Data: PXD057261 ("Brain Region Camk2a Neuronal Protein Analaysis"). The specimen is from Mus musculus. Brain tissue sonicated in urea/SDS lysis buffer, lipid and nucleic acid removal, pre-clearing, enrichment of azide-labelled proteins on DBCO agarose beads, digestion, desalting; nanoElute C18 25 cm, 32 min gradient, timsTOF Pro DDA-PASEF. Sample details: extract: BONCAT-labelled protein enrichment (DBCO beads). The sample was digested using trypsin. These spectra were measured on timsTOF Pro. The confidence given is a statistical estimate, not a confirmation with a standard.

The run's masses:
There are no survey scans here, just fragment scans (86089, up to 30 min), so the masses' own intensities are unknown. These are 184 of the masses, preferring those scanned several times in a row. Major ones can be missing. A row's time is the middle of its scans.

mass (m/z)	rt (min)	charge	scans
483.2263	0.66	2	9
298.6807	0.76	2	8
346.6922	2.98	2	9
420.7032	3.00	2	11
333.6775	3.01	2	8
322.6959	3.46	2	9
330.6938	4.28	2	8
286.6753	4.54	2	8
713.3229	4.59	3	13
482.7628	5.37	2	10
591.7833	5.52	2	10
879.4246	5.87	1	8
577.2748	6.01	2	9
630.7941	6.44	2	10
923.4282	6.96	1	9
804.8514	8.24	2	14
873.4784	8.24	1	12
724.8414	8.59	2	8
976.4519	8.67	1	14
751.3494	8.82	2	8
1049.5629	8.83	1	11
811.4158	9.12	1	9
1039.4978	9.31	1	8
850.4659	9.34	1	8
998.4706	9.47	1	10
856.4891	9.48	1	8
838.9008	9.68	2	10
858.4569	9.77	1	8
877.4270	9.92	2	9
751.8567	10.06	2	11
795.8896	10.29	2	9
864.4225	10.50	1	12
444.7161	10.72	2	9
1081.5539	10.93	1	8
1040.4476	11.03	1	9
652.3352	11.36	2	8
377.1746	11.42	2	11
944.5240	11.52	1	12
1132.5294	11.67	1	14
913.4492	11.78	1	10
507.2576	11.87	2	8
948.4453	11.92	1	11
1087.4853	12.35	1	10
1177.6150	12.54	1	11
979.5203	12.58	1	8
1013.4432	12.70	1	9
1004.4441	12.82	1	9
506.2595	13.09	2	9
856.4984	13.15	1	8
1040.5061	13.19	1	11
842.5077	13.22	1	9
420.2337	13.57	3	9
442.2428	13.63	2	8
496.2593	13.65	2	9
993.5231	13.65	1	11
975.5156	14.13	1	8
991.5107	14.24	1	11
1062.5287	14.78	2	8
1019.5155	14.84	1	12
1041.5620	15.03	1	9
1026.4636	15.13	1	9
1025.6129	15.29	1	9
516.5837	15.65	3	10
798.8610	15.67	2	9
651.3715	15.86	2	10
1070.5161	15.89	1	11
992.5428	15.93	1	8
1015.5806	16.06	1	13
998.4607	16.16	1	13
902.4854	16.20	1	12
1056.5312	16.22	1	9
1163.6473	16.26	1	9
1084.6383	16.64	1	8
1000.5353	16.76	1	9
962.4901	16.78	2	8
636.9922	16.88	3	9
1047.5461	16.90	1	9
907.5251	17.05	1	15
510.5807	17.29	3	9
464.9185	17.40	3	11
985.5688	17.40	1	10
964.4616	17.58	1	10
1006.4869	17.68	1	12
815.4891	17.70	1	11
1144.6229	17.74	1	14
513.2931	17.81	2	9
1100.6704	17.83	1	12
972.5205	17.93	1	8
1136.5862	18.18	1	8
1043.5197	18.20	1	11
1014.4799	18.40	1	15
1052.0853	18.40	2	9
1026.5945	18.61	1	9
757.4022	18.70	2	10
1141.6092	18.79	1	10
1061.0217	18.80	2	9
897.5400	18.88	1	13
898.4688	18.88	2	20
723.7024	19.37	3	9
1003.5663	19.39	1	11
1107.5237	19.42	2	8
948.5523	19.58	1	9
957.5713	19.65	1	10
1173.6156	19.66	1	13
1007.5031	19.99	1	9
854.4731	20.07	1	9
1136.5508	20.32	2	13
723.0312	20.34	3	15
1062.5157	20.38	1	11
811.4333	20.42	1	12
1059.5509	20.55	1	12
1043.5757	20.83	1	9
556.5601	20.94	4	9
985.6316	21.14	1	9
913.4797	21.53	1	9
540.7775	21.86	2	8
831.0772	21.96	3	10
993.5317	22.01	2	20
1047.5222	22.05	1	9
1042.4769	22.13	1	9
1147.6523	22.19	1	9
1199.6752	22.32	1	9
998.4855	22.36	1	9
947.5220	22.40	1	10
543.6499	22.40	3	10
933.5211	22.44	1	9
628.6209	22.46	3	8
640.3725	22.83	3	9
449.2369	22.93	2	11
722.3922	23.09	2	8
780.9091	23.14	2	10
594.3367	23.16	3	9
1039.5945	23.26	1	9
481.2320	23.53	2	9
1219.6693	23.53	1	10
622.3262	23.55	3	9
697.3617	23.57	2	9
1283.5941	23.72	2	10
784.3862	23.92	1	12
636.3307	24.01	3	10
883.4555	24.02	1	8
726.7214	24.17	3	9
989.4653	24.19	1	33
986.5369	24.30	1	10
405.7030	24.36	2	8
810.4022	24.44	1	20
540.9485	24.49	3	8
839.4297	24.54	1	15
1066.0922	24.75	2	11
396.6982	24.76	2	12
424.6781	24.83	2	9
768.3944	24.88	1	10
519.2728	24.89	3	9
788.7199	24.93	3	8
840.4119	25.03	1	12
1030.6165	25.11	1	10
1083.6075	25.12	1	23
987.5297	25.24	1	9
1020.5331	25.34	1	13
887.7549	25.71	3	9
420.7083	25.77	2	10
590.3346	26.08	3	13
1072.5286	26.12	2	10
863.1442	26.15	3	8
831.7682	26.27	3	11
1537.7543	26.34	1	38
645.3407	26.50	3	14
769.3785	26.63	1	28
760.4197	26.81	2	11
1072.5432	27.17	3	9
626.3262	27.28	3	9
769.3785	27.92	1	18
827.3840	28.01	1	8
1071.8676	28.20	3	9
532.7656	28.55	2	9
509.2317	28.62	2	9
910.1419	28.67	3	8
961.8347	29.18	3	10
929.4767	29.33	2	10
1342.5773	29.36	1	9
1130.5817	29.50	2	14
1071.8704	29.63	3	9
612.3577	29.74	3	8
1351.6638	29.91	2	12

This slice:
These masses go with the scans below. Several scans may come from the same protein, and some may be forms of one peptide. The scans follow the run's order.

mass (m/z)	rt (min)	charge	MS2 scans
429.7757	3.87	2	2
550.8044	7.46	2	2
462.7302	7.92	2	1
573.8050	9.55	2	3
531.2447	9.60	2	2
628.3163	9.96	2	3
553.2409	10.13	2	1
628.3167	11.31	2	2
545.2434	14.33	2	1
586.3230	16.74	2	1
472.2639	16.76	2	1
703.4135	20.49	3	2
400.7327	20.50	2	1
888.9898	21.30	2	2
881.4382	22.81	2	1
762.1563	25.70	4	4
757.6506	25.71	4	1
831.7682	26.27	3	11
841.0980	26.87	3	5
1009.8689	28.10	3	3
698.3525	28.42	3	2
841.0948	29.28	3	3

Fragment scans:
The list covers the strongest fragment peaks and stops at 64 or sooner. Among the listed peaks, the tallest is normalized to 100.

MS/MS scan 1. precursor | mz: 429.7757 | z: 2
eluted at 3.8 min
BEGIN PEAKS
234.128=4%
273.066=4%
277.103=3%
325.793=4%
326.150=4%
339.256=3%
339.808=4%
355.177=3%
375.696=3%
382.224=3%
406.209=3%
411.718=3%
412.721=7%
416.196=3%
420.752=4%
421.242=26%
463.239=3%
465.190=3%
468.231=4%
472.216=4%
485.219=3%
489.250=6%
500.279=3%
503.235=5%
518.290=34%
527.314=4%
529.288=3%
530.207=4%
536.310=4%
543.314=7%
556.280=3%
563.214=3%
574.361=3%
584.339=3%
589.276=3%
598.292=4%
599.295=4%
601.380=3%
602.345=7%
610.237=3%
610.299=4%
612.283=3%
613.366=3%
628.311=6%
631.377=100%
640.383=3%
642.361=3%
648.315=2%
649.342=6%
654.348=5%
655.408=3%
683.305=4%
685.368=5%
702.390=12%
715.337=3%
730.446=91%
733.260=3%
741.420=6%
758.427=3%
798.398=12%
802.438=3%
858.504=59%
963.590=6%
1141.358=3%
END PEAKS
Candidate: KVLGEKGK
Reliability: 99%
Other possibilities: none close
Protein: Pyruvate kinase PKM (Pkm, P52480)
Peak annotations: y5 518.290, y6 631.377, y7 730.446, b5 527.314, b6 655.408, y5-H2O 500.279, y6-H2O 613.366

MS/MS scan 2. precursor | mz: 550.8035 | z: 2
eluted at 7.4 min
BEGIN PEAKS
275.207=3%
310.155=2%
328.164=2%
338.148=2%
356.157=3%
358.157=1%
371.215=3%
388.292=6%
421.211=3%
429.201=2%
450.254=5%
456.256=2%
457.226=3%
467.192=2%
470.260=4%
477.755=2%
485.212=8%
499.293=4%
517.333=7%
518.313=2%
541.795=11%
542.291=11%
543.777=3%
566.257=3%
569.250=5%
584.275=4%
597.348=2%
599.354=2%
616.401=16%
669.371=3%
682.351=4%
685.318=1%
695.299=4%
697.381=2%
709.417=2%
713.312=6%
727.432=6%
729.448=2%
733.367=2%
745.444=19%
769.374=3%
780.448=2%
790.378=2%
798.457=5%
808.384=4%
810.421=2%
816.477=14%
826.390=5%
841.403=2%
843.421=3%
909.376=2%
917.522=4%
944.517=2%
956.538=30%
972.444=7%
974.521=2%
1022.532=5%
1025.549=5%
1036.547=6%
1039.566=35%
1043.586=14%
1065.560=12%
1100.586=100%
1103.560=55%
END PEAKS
Candidate: GSGT(-h2o)AEVELKK
Reliability: 60%
Other possibilities: GS(-h2o)GTAEVELKK (25%)
Localization is not certain.
Protein: Pyruvate kinase PKM (Pkm, P52480)
Peak annotations (top candidate): y2 275.207, y3 388.292, y4 517.333, y5 616.401, y6 745.444, y7 816.477, y9 956.538, y10 1043.586, b5 356.157, b7 584.275, b8 713.312, b9 826.390, b10^2 477.755, y6-H2O 727.432, y7-H2O 798.457, y9-NH3^2 470.260, y10-H2O 1025.549, b5-H2O 338.148, b6-H2O 467.192, b7-H2O 566.257, b8-H2O 695.299, b9-H2O 808.384, a8 685.318, p-H2O^2 541.795, p-NH3^2 542.291, p 1100.586

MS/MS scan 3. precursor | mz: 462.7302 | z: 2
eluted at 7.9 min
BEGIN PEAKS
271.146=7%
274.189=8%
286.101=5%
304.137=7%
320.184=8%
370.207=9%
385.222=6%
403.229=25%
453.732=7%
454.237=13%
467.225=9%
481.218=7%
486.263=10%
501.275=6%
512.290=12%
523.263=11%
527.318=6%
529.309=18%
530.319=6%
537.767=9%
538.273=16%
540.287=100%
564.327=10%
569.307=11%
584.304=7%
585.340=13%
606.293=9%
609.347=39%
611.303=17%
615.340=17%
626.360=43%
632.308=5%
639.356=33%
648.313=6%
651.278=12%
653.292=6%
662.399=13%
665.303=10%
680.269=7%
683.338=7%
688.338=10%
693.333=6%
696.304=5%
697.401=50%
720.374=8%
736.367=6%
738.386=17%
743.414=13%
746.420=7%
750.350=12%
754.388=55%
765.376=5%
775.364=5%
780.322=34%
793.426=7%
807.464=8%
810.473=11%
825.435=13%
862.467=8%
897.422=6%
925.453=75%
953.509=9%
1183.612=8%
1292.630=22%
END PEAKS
Candidate: (fo)-AADVHEVR
Reliability: 75%
Other possibilities: none close
Protein: Pyruvate kinase PKM (Pkm, P52480), if the peptide is right
Peak annotations: y2 274.189, y3 403.229, y4 540.287, y5 639.356, y5^2 320.184, y6 754.388, y7 825.435, b3 286.101, b6 651.278, b7 750.350, y3-H2O 385.222, y4-NH3 523.263, y6-H2O 736.367, p-H2O^2 453.732

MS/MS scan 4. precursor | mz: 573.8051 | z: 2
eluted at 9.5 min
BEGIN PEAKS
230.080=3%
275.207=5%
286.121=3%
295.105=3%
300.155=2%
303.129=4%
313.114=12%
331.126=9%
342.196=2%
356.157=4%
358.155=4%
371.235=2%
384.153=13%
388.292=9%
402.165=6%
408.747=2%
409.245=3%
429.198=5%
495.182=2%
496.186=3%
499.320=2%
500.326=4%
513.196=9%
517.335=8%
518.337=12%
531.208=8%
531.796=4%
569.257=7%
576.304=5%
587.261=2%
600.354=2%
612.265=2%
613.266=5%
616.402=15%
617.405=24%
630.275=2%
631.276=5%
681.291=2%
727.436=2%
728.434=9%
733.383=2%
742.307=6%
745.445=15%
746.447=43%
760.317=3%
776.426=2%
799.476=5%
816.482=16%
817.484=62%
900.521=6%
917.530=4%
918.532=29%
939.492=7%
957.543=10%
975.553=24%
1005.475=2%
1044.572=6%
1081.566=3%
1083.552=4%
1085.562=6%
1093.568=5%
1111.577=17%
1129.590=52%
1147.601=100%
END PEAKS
Candidate: (fo)-GSGTAEVELKK
Reliability: 70%
Other possibilities: GS(fo)GTAEVELKK (10%)
Localization is not certain.
Protein: Pyruvate kinase PKM (Pkm, P52480), if the peptide is right
Peak annotations (top candidate): y2 275.207, y3 388.292, y4 517.335, y5 616.402, y6 745.445, y7 816.482, y7^2 408.747, y8 917.530, b3 230.080, b4 331.126, b5 402.165, b6 531.208, b7 630.275, y4-H2O 499.320, y6-H2O 727.436, y10-NH3 1044.572, b4-H2O 313.114, b5-H2O 384.153, b6-H2O 513.196, b7-H2O 612.265, a4 303.129, int. AEV 300.155, int. AEVE 429.198

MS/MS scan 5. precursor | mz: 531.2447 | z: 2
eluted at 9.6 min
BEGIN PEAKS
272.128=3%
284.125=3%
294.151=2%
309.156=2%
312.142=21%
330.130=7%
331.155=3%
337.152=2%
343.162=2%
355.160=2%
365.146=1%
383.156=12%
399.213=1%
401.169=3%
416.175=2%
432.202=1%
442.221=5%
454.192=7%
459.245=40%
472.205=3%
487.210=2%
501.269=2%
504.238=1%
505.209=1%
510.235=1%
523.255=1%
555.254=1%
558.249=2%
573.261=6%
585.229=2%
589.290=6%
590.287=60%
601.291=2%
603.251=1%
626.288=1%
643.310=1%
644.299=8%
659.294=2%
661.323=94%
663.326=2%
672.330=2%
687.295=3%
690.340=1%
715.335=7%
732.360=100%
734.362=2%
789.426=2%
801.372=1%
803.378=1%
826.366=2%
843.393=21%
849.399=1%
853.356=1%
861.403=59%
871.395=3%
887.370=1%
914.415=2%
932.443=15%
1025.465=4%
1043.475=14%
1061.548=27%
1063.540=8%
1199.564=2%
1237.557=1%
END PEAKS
Candidate: EAEAAMFHR
Reliability: 99%
Other possibilities: none close
Protein: a variant or close relative of Pyruvate kinase PKM (Pkm, P52480)
Peak annotations: y3 459.245, y4 590.287, y5 661.323, y6 732.360, y7 861.403, y8 932.443, b3 330.130, b4 401.169, b5 472.205, b6 603.251, b8 887.370, y3-NH3 442.221, y4-NH3 573.261, y5-NH3 644.299, y6-NH3 715.335, y7-H2O 843.393, b4-H2O 383.156, b5-H2O 454.192, b6-H2O 585.229, int. AEAA 343.162, int. MFH 416.175, int. AMFH 487.210

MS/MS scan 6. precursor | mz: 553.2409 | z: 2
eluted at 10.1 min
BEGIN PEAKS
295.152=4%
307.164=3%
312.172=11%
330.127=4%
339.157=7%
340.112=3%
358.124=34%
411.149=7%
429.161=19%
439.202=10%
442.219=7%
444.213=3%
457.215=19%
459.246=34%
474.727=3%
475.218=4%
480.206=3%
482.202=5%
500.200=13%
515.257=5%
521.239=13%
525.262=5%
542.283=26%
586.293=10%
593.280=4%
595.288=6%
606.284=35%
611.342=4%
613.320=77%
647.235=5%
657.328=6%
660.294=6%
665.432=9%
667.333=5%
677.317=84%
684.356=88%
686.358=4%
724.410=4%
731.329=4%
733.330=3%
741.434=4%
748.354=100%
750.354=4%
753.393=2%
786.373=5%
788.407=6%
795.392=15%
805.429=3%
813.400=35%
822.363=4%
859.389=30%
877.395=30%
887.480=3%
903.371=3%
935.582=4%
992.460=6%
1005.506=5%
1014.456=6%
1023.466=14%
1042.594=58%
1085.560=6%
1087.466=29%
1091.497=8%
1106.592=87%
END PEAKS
Candidate: (fo)-EAEAAM(ox)FHR
Reliability: 85%
Other possibilities: none close
Protein: a variant or close relative of Pyruvate kinase PKM (Pkm, P52480)
Peak annotations: y2 312.172, y3 459.246, y4 606.284, y5 677.317, y5^2 339.157, y6 748.354, y7 877.395, y7^2 439.202, y8^2 474.727, b3 358.124, b4 429.161, b5 500.200, b6 647.235, y2-NH3 295.152, y3-NH3 442.219, y4-CH4SO 542.283, y5-CH4SO 613.320, y5-NH3 660.294, y5-CH4SO^2 307.164, y6-CH4SO 684.356, y6-NH3 731.329, y7-CH4SO 813.400, y7-H2O 859.389, b3-H2O 340.112, b4-H2O 411.149, a3 330.127, p-CH4SO^2 521.239

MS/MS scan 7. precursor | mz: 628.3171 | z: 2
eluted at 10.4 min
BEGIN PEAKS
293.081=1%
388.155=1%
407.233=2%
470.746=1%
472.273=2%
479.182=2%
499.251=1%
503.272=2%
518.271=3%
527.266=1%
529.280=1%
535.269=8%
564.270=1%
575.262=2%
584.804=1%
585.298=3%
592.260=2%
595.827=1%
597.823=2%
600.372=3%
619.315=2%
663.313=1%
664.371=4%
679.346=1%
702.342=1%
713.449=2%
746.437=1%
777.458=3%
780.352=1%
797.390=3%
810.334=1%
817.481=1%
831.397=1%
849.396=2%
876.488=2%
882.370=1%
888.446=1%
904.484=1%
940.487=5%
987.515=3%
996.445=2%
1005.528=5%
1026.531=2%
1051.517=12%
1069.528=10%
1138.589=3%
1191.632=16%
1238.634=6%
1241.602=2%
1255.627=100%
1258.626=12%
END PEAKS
Candidate: SVEM(diox)LKEM(ox)IK
Reliability: 90%
Other possibilities: none close
Protein: Pyruvate kinase PKM (Pkm, P52480)
Peak annotations: y3 407.233, y5 664.371, y6 777.458, y7 940.487, y7^2 470.746, y8 1069.528, y8^2 535.269, y9^2 584.804, b4 479.182, b5 592.260, b7 849.396, b8 996.445, y4-H2O 518.271, y5-CH4SO 600.372, y7-CH4SO 876.488, y8-CH4SO 1005.528, y8-H2O 1051.517, y8-CH4SO^2 503.272, b7-H2O 831.397, a5 564.270, p-H2O^2 619.315, p 1255.627

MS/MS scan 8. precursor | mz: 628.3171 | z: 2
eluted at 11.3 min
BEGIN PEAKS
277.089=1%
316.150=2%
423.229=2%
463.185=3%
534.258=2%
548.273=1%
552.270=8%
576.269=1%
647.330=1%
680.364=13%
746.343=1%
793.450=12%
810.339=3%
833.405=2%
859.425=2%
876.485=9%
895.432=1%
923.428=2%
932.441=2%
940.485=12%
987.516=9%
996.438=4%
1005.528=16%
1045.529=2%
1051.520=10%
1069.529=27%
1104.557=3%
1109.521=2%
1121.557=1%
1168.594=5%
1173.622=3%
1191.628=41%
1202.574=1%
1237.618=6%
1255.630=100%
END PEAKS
The same precursor as scan 7. A modification may sit on another residue here, which would move the fragments between the two sites. Shared peaks include scan 7's b8, y7 and y8.
Candidate: SVEM(ox)LKEM(diox)IK
Reliability: 90%
Other possibilities: none close
Protein: Pyruvate kinase PKM (Pkm, P52480)
Peak annotations: y3 423.229, y4 552.270, y5 680.364, y6 793.450, y7 940.485, y8 1069.529, y9 1168.594, b3 316.150, b4 463.185, b5 576.269, b7 833.405, b8 996.438, b9 1109.521, y4-H2O 534.258, y7-CH4SO 876.485, y8-CH4SO 1005.528, y8-H2O 1051.520, b8-CH4SO 932.441, b9-CH4SO 1045.529, a5 548.273, p 1255.630

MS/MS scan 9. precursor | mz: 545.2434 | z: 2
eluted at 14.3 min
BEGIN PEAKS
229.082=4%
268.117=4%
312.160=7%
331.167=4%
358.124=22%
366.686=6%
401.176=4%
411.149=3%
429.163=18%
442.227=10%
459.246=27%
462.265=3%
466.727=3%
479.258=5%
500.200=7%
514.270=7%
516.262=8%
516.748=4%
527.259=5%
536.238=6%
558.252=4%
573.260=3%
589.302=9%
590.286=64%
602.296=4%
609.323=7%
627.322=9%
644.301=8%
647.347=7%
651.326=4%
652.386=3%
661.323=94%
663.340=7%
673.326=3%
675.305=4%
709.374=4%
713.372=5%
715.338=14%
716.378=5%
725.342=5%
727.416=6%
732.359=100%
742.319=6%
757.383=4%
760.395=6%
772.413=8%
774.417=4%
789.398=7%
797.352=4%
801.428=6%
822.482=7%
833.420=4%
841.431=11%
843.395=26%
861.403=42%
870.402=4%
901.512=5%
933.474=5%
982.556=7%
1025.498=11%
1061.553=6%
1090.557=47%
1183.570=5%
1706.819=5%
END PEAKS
Relative to scan 6, the neutral mass is about 16.00 Da lighter. Shared peaks include scan 6's b3, b4, b5 and y3. Moved by the same mass, divided by the ion's charge: scan 6's y4 to 590.286, y5 to 661.323, y5^2 to 331.167, y6 to 732.359, y7 to 861.403.
Candidate: (fo)-EAEAAMFHR
Reliability: 90%
Other possibilities: none close
Protein: a variant or close relative of Pyruvate kinase PKM (Pkm, P52480)
Peak annotations: y3 459.246, y4 590.286, y5 661.323, y5^2 331.167, y6 732.359, y6^2 366.686, y7 861.403, y8^2 466.727, b2 229.082, b3 358.124, b4 429.163, b5 500.200, y4-NH3 573.260, y5-NH3 644.301, y6-NH3 715.338, y7-H2O 843.395, b4-H2O 411.149, p-H2O^2 536.238

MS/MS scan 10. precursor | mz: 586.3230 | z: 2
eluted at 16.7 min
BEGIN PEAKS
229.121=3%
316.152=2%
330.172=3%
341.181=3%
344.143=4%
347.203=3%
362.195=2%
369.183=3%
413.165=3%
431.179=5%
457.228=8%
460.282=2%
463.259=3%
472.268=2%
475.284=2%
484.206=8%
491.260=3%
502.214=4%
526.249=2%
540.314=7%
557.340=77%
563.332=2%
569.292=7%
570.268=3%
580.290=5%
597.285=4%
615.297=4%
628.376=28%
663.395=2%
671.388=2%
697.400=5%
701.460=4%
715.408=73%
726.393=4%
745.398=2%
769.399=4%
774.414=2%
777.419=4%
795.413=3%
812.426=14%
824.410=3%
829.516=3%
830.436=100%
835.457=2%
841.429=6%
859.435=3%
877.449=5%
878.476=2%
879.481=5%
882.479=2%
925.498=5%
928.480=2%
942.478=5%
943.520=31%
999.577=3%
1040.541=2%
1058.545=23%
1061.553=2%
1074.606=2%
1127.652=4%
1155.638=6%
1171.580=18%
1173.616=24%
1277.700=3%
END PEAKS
Candidate: LDIDSAPITAR
Reliability: 99%
Other possibilities: none close
Protein: Pyruvate kinase PKM (Pkm, P52480)
Peak annotations: y3 347.203, y4 460.282, y5 557.340, y6 628.376, y7 715.408, y8 830.436, y9 943.520, y9^2 472.268, y10 1058.545, b2 229.121, b4 457.228, b6 615.297, y5-NH3 540.314, y7-H2O 697.400, y8-H2O 812.426, y9-H2O^2 463.259, y10-H2O 1040.541, b5-H2O 526.249, b6-H2O 597.285, int. IDS 316.152, int. DID 344.143, int. DIDS 431.179

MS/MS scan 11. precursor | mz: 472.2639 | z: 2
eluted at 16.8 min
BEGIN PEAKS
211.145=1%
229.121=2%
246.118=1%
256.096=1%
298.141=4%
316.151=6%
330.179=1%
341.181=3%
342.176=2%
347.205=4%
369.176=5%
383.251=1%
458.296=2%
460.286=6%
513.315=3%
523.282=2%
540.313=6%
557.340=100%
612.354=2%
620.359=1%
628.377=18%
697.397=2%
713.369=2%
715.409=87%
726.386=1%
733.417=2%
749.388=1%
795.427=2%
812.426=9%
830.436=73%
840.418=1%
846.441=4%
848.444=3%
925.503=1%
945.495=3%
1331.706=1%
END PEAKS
Relative to scan 10, this peptide measures about 228.12 Da lighter. Recurring here: scan 10's b2, y3, y4, y5, y6, y7 and y8.
Candidate: IDSAPITAR
Reliability: 99%
Other possibilities: none close
Protein: Pyruvate kinase PKM (Pkm, P52480)
Peak annotations: y3 347.205, y4 460.286, y5 557.340, y6 628.377, y7 715.409, y8 830.436, b2 229.121, b3 316.151, y3-NH3 330.179, y5-NH3 540.313, y7-H2O 697.397, y8-H2O 812.426, b3-H2O 298.141, b4-H2O 369.176, int. PI 211.145

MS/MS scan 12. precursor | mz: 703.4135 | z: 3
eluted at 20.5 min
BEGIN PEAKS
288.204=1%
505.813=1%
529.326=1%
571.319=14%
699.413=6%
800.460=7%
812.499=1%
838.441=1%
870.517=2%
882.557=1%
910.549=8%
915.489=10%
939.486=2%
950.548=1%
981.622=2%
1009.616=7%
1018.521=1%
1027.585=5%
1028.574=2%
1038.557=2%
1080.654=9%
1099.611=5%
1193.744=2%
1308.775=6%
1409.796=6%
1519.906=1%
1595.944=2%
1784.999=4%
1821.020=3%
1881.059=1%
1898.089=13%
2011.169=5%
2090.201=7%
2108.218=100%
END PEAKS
Candidate: PILYRPVAVALDTKGPEIR
Reliability: 99%
Other possibilities: none close
Protein: Pyruvate kinase PKM (Pkm, P52480)
Peak annotations: y2 288.204, y5 571.319, y6 699.413, y7 800.460, y8 915.489, y9 1028.574, y10 1099.611, y16 1784.999, y17 1898.089, y18 2011.169, b8 910.549, b9 1009.616, b10 1080.654, b11 1193.744, b12 1308.775, b17 1821.020, y17-NH3 1881.059, b14-H2O 1519.906, a8 882.557, a9 981.622, p 2108.218

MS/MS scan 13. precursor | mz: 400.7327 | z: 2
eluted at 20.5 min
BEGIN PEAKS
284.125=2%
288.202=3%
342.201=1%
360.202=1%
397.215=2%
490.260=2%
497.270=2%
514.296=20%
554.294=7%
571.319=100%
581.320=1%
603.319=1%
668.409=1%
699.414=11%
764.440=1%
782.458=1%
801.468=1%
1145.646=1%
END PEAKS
Against scan 12, this peptide measures about 1307.77 Da lighter. Shared peaks include that scan's y2, y5 and y6.
Candidate: TKGPEIR
Reliability: 99%
Other possibilities: none close
Protein: Pyruvate kinase PKM (Pkm, P52480) (or a close relative)
Peak annotations: y2 288.202, y4 514.296, y5 571.319, y6 699.414, y4-NH3 497.270, y5-NH3 554.294, int. GPE 284.125

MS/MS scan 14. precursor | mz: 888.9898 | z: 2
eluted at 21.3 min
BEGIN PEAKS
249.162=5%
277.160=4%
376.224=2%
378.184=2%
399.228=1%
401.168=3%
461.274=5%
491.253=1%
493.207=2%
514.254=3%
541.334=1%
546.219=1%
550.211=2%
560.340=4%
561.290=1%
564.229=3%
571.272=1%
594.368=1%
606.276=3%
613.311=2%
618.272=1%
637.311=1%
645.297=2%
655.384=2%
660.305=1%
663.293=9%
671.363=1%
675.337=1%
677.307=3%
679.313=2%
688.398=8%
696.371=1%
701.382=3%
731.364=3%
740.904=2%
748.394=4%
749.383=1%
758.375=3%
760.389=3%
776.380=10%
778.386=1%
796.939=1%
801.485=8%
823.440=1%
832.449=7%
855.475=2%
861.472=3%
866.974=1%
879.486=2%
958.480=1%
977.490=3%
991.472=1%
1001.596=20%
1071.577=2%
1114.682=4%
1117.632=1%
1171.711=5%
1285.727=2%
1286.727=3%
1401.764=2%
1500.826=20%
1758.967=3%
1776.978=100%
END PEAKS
Candidate: IYVDDGLISLQVK(cam)EK
Reliability: 45%
Other possibilities: IYVDDGLISLQVKE(cam)K (25%)
Localization is not certain.
Protein: Pyruvate kinase PKM (Pkm, P52480), if the peptide is right
Peak annotations (top candidate): y3 461.274, y4 560.340, y5 688.398, y6 801.485, y8 1001.596, y9 1114.682, y10 1171.711, y11 1286.727, y12 1401.764, y12^2 701.382, y13 1500.826, y14^2 832.449, b2 277.160, b3 376.224, b4 491.253, b5 606.276, b6 663.293, b7 776.380, y5-NH3 671.363, y14-H2O^2 823.440, b6-H2O 645.297, b7-H2O 758.375, b9-H2O 958.480, b10-H2O 1071.577, a2 249.162, p 1776.978, int. DDGL 401.168

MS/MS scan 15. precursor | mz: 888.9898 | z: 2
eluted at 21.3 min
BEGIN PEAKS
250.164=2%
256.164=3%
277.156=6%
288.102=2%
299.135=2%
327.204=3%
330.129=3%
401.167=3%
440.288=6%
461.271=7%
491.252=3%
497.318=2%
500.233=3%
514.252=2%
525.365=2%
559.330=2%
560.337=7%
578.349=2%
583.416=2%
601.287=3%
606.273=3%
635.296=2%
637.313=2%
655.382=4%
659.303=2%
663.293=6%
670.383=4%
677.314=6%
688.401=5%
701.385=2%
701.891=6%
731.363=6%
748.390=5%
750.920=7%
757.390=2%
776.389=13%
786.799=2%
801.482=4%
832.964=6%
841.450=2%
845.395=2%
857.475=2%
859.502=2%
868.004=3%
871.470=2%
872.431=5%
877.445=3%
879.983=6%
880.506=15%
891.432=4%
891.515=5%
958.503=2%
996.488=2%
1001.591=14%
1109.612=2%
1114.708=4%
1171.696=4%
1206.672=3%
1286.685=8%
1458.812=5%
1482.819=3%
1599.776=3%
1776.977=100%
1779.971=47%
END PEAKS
Candidate: IYVDDGLISLQVK(cam)EK
Reliability: 45%
Other possibilities: IYVDDGLISLQVKE(cam)K (25%)
Localization is not certain.
Protein: Pyruvate kinase PKM (Pkm, P52480), if the peptide is right
Peak annotations (top candidate): y3 461.271, y4 560.337, y5 688.401, y6 801.482, y8 1001.591, y10 1171.696, y12^2 701.385, y13^2 750.920, b2 277.156, b4 491.252, b5 606.273, b6 663.293, b7 776.389, y5-H2O 670.383, y13-H2O 1482.819, b8-H2O 871.470, b9-H2O 958.503, a7 748.390, p-H2O^2 879.983, p 1776.977, int. VDD 330.129, int. DDGL 401.167

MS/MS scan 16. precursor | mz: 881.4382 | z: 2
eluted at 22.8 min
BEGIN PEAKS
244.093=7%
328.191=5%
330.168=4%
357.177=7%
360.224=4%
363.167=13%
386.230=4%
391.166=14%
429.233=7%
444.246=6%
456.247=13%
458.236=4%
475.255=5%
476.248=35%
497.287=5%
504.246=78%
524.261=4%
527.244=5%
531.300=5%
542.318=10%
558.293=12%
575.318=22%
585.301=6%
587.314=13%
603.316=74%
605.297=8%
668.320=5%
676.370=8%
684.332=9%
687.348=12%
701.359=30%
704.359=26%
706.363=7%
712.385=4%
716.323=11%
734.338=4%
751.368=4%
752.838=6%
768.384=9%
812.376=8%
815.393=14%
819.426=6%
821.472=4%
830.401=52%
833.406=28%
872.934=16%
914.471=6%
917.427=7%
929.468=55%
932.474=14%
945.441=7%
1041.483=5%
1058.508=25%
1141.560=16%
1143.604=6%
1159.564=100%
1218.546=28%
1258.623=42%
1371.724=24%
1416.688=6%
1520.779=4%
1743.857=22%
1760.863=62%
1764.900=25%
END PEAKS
Candidate: GADFLVTEVENGGS(-h2o)LGSK
Reliability: 45%
Other possibilities: GADFLVTEVENGGSLGS(-h2o)K (45%)
Localization is not certain.
Protein: Pyruvate kinase PKM (Pkm, P52480)
Peak annotations (top candidate): y7 587.314, y8 701.359, y9 830.401, y10 929.468, y11 1058.508, y12 1159.564, y13 1258.623, y14 1371.724, b3 244.093, b4 391.166, b5 504.246, b6 603.316, b7 704.359, b8 833.406, b9 932.474, y5-NH3 456.247, y8-NH3 684.332, y11-NH3 1041.483, y12-H2O 1141.560, b6-H2O 585.301, b8-H2O 815.393, b9-H2O 914.471, a4 363.167, a5 476.248, a6 575.318, a7 676.370, p-NH3^2 872.934, int. VTE 330.168, int. VTEV 429.233, int. DFLV 475.255

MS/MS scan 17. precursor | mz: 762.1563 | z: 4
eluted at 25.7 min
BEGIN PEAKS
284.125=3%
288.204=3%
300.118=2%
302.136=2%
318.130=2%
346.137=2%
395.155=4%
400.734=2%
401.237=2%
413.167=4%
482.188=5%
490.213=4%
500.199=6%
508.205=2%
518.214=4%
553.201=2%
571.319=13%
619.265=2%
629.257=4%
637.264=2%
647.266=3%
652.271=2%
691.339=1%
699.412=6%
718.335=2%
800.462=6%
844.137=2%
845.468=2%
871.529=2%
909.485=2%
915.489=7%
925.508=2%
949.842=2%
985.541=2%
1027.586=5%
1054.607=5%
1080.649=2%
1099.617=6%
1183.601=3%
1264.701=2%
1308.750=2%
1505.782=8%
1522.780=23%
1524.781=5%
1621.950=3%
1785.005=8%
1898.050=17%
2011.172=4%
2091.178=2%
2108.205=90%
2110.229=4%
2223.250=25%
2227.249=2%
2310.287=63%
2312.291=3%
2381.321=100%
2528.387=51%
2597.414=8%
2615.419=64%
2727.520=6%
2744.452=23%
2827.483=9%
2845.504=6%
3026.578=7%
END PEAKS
Relative to scan 12, this peptide measures about 937.38 Da heavier. Shared peaks include that scan's y2, y5, y6, y7, y8, y10, y16 and y18.
Candidate: EATESFASDPILYRPVAVALDTKGPEIR
Reliability: 99%
Other possibilities: none close
Protein: Pyruvate kinase PKM (Pkm, P52480)
Peak annotations: y2 288.204, y5 571.319, y6 699.412, y7 800.462, y7^2 400.734, y8 915.489, y10 1099.617, y15 1621.950, y16 1785.005, y18 2011.172, y19 2108.205, y19^2 1054.607, y20 2223.250, y21 2310.287, y22 2381.321, y23 2528.387, y23^2 1264.701, y24 2615.419, y25 2744.452, y26 2845.504, b3 302.136, b5 518.214, y19-NH3 2091.178, y24-H2O 2597.414, y26-H2O 2827.483, b3-H2O 284.125, b4-H2O 413.167, b5-H2O 500.199, b6-H2O 647.266, a5 490.213, int. SDP 300.118, int. TES 318.130

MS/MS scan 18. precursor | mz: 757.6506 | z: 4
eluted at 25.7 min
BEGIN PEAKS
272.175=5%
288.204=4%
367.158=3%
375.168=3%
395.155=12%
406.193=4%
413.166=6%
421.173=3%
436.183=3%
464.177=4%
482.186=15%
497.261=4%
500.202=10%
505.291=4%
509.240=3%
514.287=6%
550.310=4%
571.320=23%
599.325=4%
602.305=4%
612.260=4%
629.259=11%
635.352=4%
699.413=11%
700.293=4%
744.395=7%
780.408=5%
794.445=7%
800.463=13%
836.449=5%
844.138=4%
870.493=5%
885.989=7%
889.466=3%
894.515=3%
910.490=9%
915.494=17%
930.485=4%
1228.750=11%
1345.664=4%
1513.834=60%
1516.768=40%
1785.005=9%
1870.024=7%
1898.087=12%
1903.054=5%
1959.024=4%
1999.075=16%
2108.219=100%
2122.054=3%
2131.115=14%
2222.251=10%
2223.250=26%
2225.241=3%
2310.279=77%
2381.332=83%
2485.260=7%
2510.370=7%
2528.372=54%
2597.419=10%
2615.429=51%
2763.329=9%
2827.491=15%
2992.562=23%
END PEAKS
Candidate: EAT(-h2o)ESFASDPILYRPVAVALDTKGPEIR
Reliability: 50%
Other possibilities: EATE(-h2o)SFASDPILYRPVAVALDTKGPEIR (20%); E(-h2o)ATESFASDPILYRPVAVALDTKGPEIR (20%)
Localization is not certain.
Protein: Pyruvate kinase PKM (Pkm, P52480)
Peak annotations (top candidate): y2 288.204, y5 571.320, y6 699.413, y7 800.463, y8 915.494, y10^2 550.310, y12^2 635.352, y16 1785.005, y17 1898.087, y19 2108.219, y20 2223.250, y21 2310.279, y22 2381.332, y22^3 794.445, y23 2528.372, y24 2615.429, y26 2827.491, b4 413.166, b5 500.202, y23-H2O 2510.370, y24-H2O 2597.419, b4-H2O 395.155, b5-H2O 482.186, b6-H2O 629.259, b7-H2O 700.293, int. FASD 421.173

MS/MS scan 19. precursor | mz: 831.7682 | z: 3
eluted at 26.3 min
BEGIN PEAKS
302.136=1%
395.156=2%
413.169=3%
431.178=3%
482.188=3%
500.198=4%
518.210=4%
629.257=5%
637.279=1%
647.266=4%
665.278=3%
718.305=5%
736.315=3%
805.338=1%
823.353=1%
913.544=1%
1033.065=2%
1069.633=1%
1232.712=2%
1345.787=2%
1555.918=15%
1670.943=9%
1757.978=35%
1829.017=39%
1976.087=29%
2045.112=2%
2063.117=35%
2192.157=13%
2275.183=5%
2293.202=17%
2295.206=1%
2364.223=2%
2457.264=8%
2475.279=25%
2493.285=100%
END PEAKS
Against scan 17, the neutral mass is about 552.31 Da lighter. Shared peaks include scan 17's b3 and b5. Moved by the same mass: scan 17's y15 to 1069.633 (y10 here), y16 to 1232.712 (y11 here), y19 to 1555.918 (y14 here), y20 to 1670.943 (y15 here), y21 to 1757.978 (y16 here).
Candidate: EATESFASDPILYRPVAVALDTK
Reliability: 99%
Other possibilities: none close
Protein: Pyruvate kinase PKM (Pkm, P52480)
Peak annotations: y9 913.544, y10 1069.633, y11 1232.712, y12 1345.787, y14 1555.918, y15 1670.943, y16 1757.978, y17 1829.017, y18 1976.087, y19 2063.117, y20 2192.157, y21 2293.202, y22 2364.223, b3 302.136, b4 431.178, b5 518.210, b6 665.278, b7 736.315, b8 823.353, y19-H2O 2045.112, y21-H2O 2275.183, b4-H2O 413.169, b5-H2O 500.198, b6-H2O 647.266, b7-H2O 718.305, b8-H2O 805.338, a6 637.279, p 2493.285

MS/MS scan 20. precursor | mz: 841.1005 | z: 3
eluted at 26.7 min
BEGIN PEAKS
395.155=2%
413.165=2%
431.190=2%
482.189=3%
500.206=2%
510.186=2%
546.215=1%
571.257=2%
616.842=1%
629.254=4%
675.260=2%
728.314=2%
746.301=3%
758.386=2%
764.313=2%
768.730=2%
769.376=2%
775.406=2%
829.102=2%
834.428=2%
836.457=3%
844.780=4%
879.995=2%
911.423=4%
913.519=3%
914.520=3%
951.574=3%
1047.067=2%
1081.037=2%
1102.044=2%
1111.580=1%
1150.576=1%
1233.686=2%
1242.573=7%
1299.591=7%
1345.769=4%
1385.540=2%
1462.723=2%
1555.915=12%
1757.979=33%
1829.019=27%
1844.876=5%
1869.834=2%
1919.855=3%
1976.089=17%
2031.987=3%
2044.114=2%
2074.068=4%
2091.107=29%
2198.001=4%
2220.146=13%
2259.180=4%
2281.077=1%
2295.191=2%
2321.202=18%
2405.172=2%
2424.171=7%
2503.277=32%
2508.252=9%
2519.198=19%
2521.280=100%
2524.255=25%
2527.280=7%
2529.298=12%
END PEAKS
Candidate: EATES(fo)FASDPILYRPVAVALDTK
Reliability: 30%
Other possibilities: (fo)-EATESFASDPILYRPVAVALDTK (5%)
Localization is not certain.
Protein: Pyruvate kinase PKM (Pkm, P52480), if the peptide is right
Peak annotations (top candidate): y9 913.519, y11^2 616.842, y12 1345.769, y14 1555.915, y16 1757.979, y17 1829.019, y18 1976.089, y19 2091.107, y20 2220.146, y21 2321.202, b7 764.313, y19-NH3 2074.068, b4-H2O 413.165, b6-H2O 675.260, b7-H2O 746.301, p 2521.280, y9 iso1 914.520

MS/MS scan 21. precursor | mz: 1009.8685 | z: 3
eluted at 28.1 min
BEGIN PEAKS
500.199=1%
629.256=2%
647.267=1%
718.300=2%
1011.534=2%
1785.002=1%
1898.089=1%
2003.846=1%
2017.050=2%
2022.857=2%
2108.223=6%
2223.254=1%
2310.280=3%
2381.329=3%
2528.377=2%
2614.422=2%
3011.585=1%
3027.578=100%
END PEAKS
Candidate: (pyro)-EATESFASDPILYRPVAVALDTKGPEIR
Reliability: 30%
Other possibilities: none close
Protein: Pyruvate kinase PKM (Pkm, P52480), if the peptide is right
Peak annotations: y16 1785.002, y17 1898.089, y19 2108.223, y20 2223.254, y21 2310.280, y22 2381.329, y23 2528.377, b5 500.199, b6 647.267, b7 718.300, b6-H2O 629.256, p 3027.578

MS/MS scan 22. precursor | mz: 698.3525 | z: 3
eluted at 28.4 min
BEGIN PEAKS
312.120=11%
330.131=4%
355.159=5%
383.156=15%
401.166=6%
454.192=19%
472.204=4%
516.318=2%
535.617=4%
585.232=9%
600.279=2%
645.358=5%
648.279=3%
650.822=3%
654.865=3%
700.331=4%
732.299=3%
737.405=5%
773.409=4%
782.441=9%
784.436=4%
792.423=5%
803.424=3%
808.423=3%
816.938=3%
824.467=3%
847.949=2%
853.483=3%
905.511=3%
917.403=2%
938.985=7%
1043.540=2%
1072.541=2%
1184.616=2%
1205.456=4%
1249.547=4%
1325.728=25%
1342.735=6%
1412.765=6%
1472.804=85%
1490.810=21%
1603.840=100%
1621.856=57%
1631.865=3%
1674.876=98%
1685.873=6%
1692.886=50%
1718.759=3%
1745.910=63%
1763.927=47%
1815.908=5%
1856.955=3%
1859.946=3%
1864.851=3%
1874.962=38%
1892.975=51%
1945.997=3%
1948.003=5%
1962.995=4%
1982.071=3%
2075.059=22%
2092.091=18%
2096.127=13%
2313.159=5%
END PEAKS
Candidate: unassigned

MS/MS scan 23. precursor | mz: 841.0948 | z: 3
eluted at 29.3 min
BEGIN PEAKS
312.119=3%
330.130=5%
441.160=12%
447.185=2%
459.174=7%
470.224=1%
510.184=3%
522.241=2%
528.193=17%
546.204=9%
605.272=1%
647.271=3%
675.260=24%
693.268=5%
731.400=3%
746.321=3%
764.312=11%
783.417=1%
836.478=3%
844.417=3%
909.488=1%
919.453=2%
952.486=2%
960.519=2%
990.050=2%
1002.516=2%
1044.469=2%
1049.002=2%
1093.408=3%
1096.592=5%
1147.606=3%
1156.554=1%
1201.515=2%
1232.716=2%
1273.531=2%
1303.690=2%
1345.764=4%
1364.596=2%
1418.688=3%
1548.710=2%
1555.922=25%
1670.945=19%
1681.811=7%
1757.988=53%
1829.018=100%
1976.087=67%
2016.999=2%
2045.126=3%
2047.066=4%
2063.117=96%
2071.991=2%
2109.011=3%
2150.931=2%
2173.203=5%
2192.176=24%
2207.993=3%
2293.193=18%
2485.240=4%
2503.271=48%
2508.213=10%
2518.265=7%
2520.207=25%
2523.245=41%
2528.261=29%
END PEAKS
Candidate: (fo)-EATESFASDPILYRPVAVALDTK
Reliability: 35%
Other possibilities: none close
Protein: Pyruvate kinase PKM (Pkm, P52480), if the peptide is right
Peak annotations: y11 1232.716, y12 1345.764, y14 1555.922, y15 1670.945, y16 1757.988, y17 1829.018, y18 1976.087, y19 2063.117, y20 2192.176, y20^2 1096.592, y21 2293.193, b3 330.130, b4 459.174, b5 546.204, b6 693.268, b7 764.312, y19-H2O 2045.126, b3-H2O 312.119, b4-H2O 441.160, b5-H2O 528.193, b6-H2O 675.260, b15-H2O^2 844.417

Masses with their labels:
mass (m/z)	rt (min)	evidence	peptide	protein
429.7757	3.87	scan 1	KVLGEKGK	Pkm
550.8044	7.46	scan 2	GSGT(-h2o)AEVELKK (site uncertain)	Pkm
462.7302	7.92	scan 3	(fo)-AADVHEVR (uncertain)	Pkm, if the peptide is right
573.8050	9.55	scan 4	(fo)-GSGTAEVELKK (uncertain)	Pkm, if the peptide is right
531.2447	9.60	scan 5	EAEAAMFHR	a variant or close relative of Pkm
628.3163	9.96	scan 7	SVEM(diox)LKEM(ox)IK	Pkm
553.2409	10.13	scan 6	(fo)-EAEAAM(ox)FHR	a variant or close relative of Pkm
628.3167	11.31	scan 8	SVEM(ox)LKEM(diox)IK	Pkm
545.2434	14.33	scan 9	(fo)-EAEAAMFHR	a variant or close relative of Pkm
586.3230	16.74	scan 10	LDIDSAPITAR	Pkm
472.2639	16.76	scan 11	IDSAPITAR	Pkm
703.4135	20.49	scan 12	PILYRPVAVALDTKGPEIR	Pkm
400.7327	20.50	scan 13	TKGPEIR	Pkm (or a close relative)
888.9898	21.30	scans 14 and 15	IYVDDGLISLQVK(cam)EK (only a guess)	Pkm, if the peptide is right
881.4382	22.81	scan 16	GADFLVTEVENGGS(-h2o)LGSK (site uncertain)	Pkm
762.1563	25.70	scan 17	EATESFASDPILYRPVAVALDTKGPEIR	Pkm
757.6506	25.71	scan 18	EAT(-h2o)ESFASDPILYRPVAVALDTKGPEIR (site uncertain)	Pkm
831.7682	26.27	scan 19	EATESFASDPILYRPVAVALDTK	Pkm
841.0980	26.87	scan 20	EATES(fo)FASDPILYRPVAVALDTK (only a guess)	Pkm, if the peptide is right
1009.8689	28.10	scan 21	(pyro)-EATESFASDPILYRPVAVALDTKGPEIR (only a guess)	Pkm, if the peptide is right
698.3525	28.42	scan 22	unknown	-
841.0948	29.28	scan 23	(fo)-EATESFASDPILYRPVAVALDTK (only a guess)	Pkm, if the peptide is right

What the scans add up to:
- Scans 1, 2, 5, 6, 7, 8, 9, 10, 11, 12, 13, 16, 17, 18 and 19: 11 peptides of Pyruvate kinase PKM (Pkm, P52480) or of its close relatives. Scans 3, 4, 14, 15, 20, 21 and 23 may belong here too.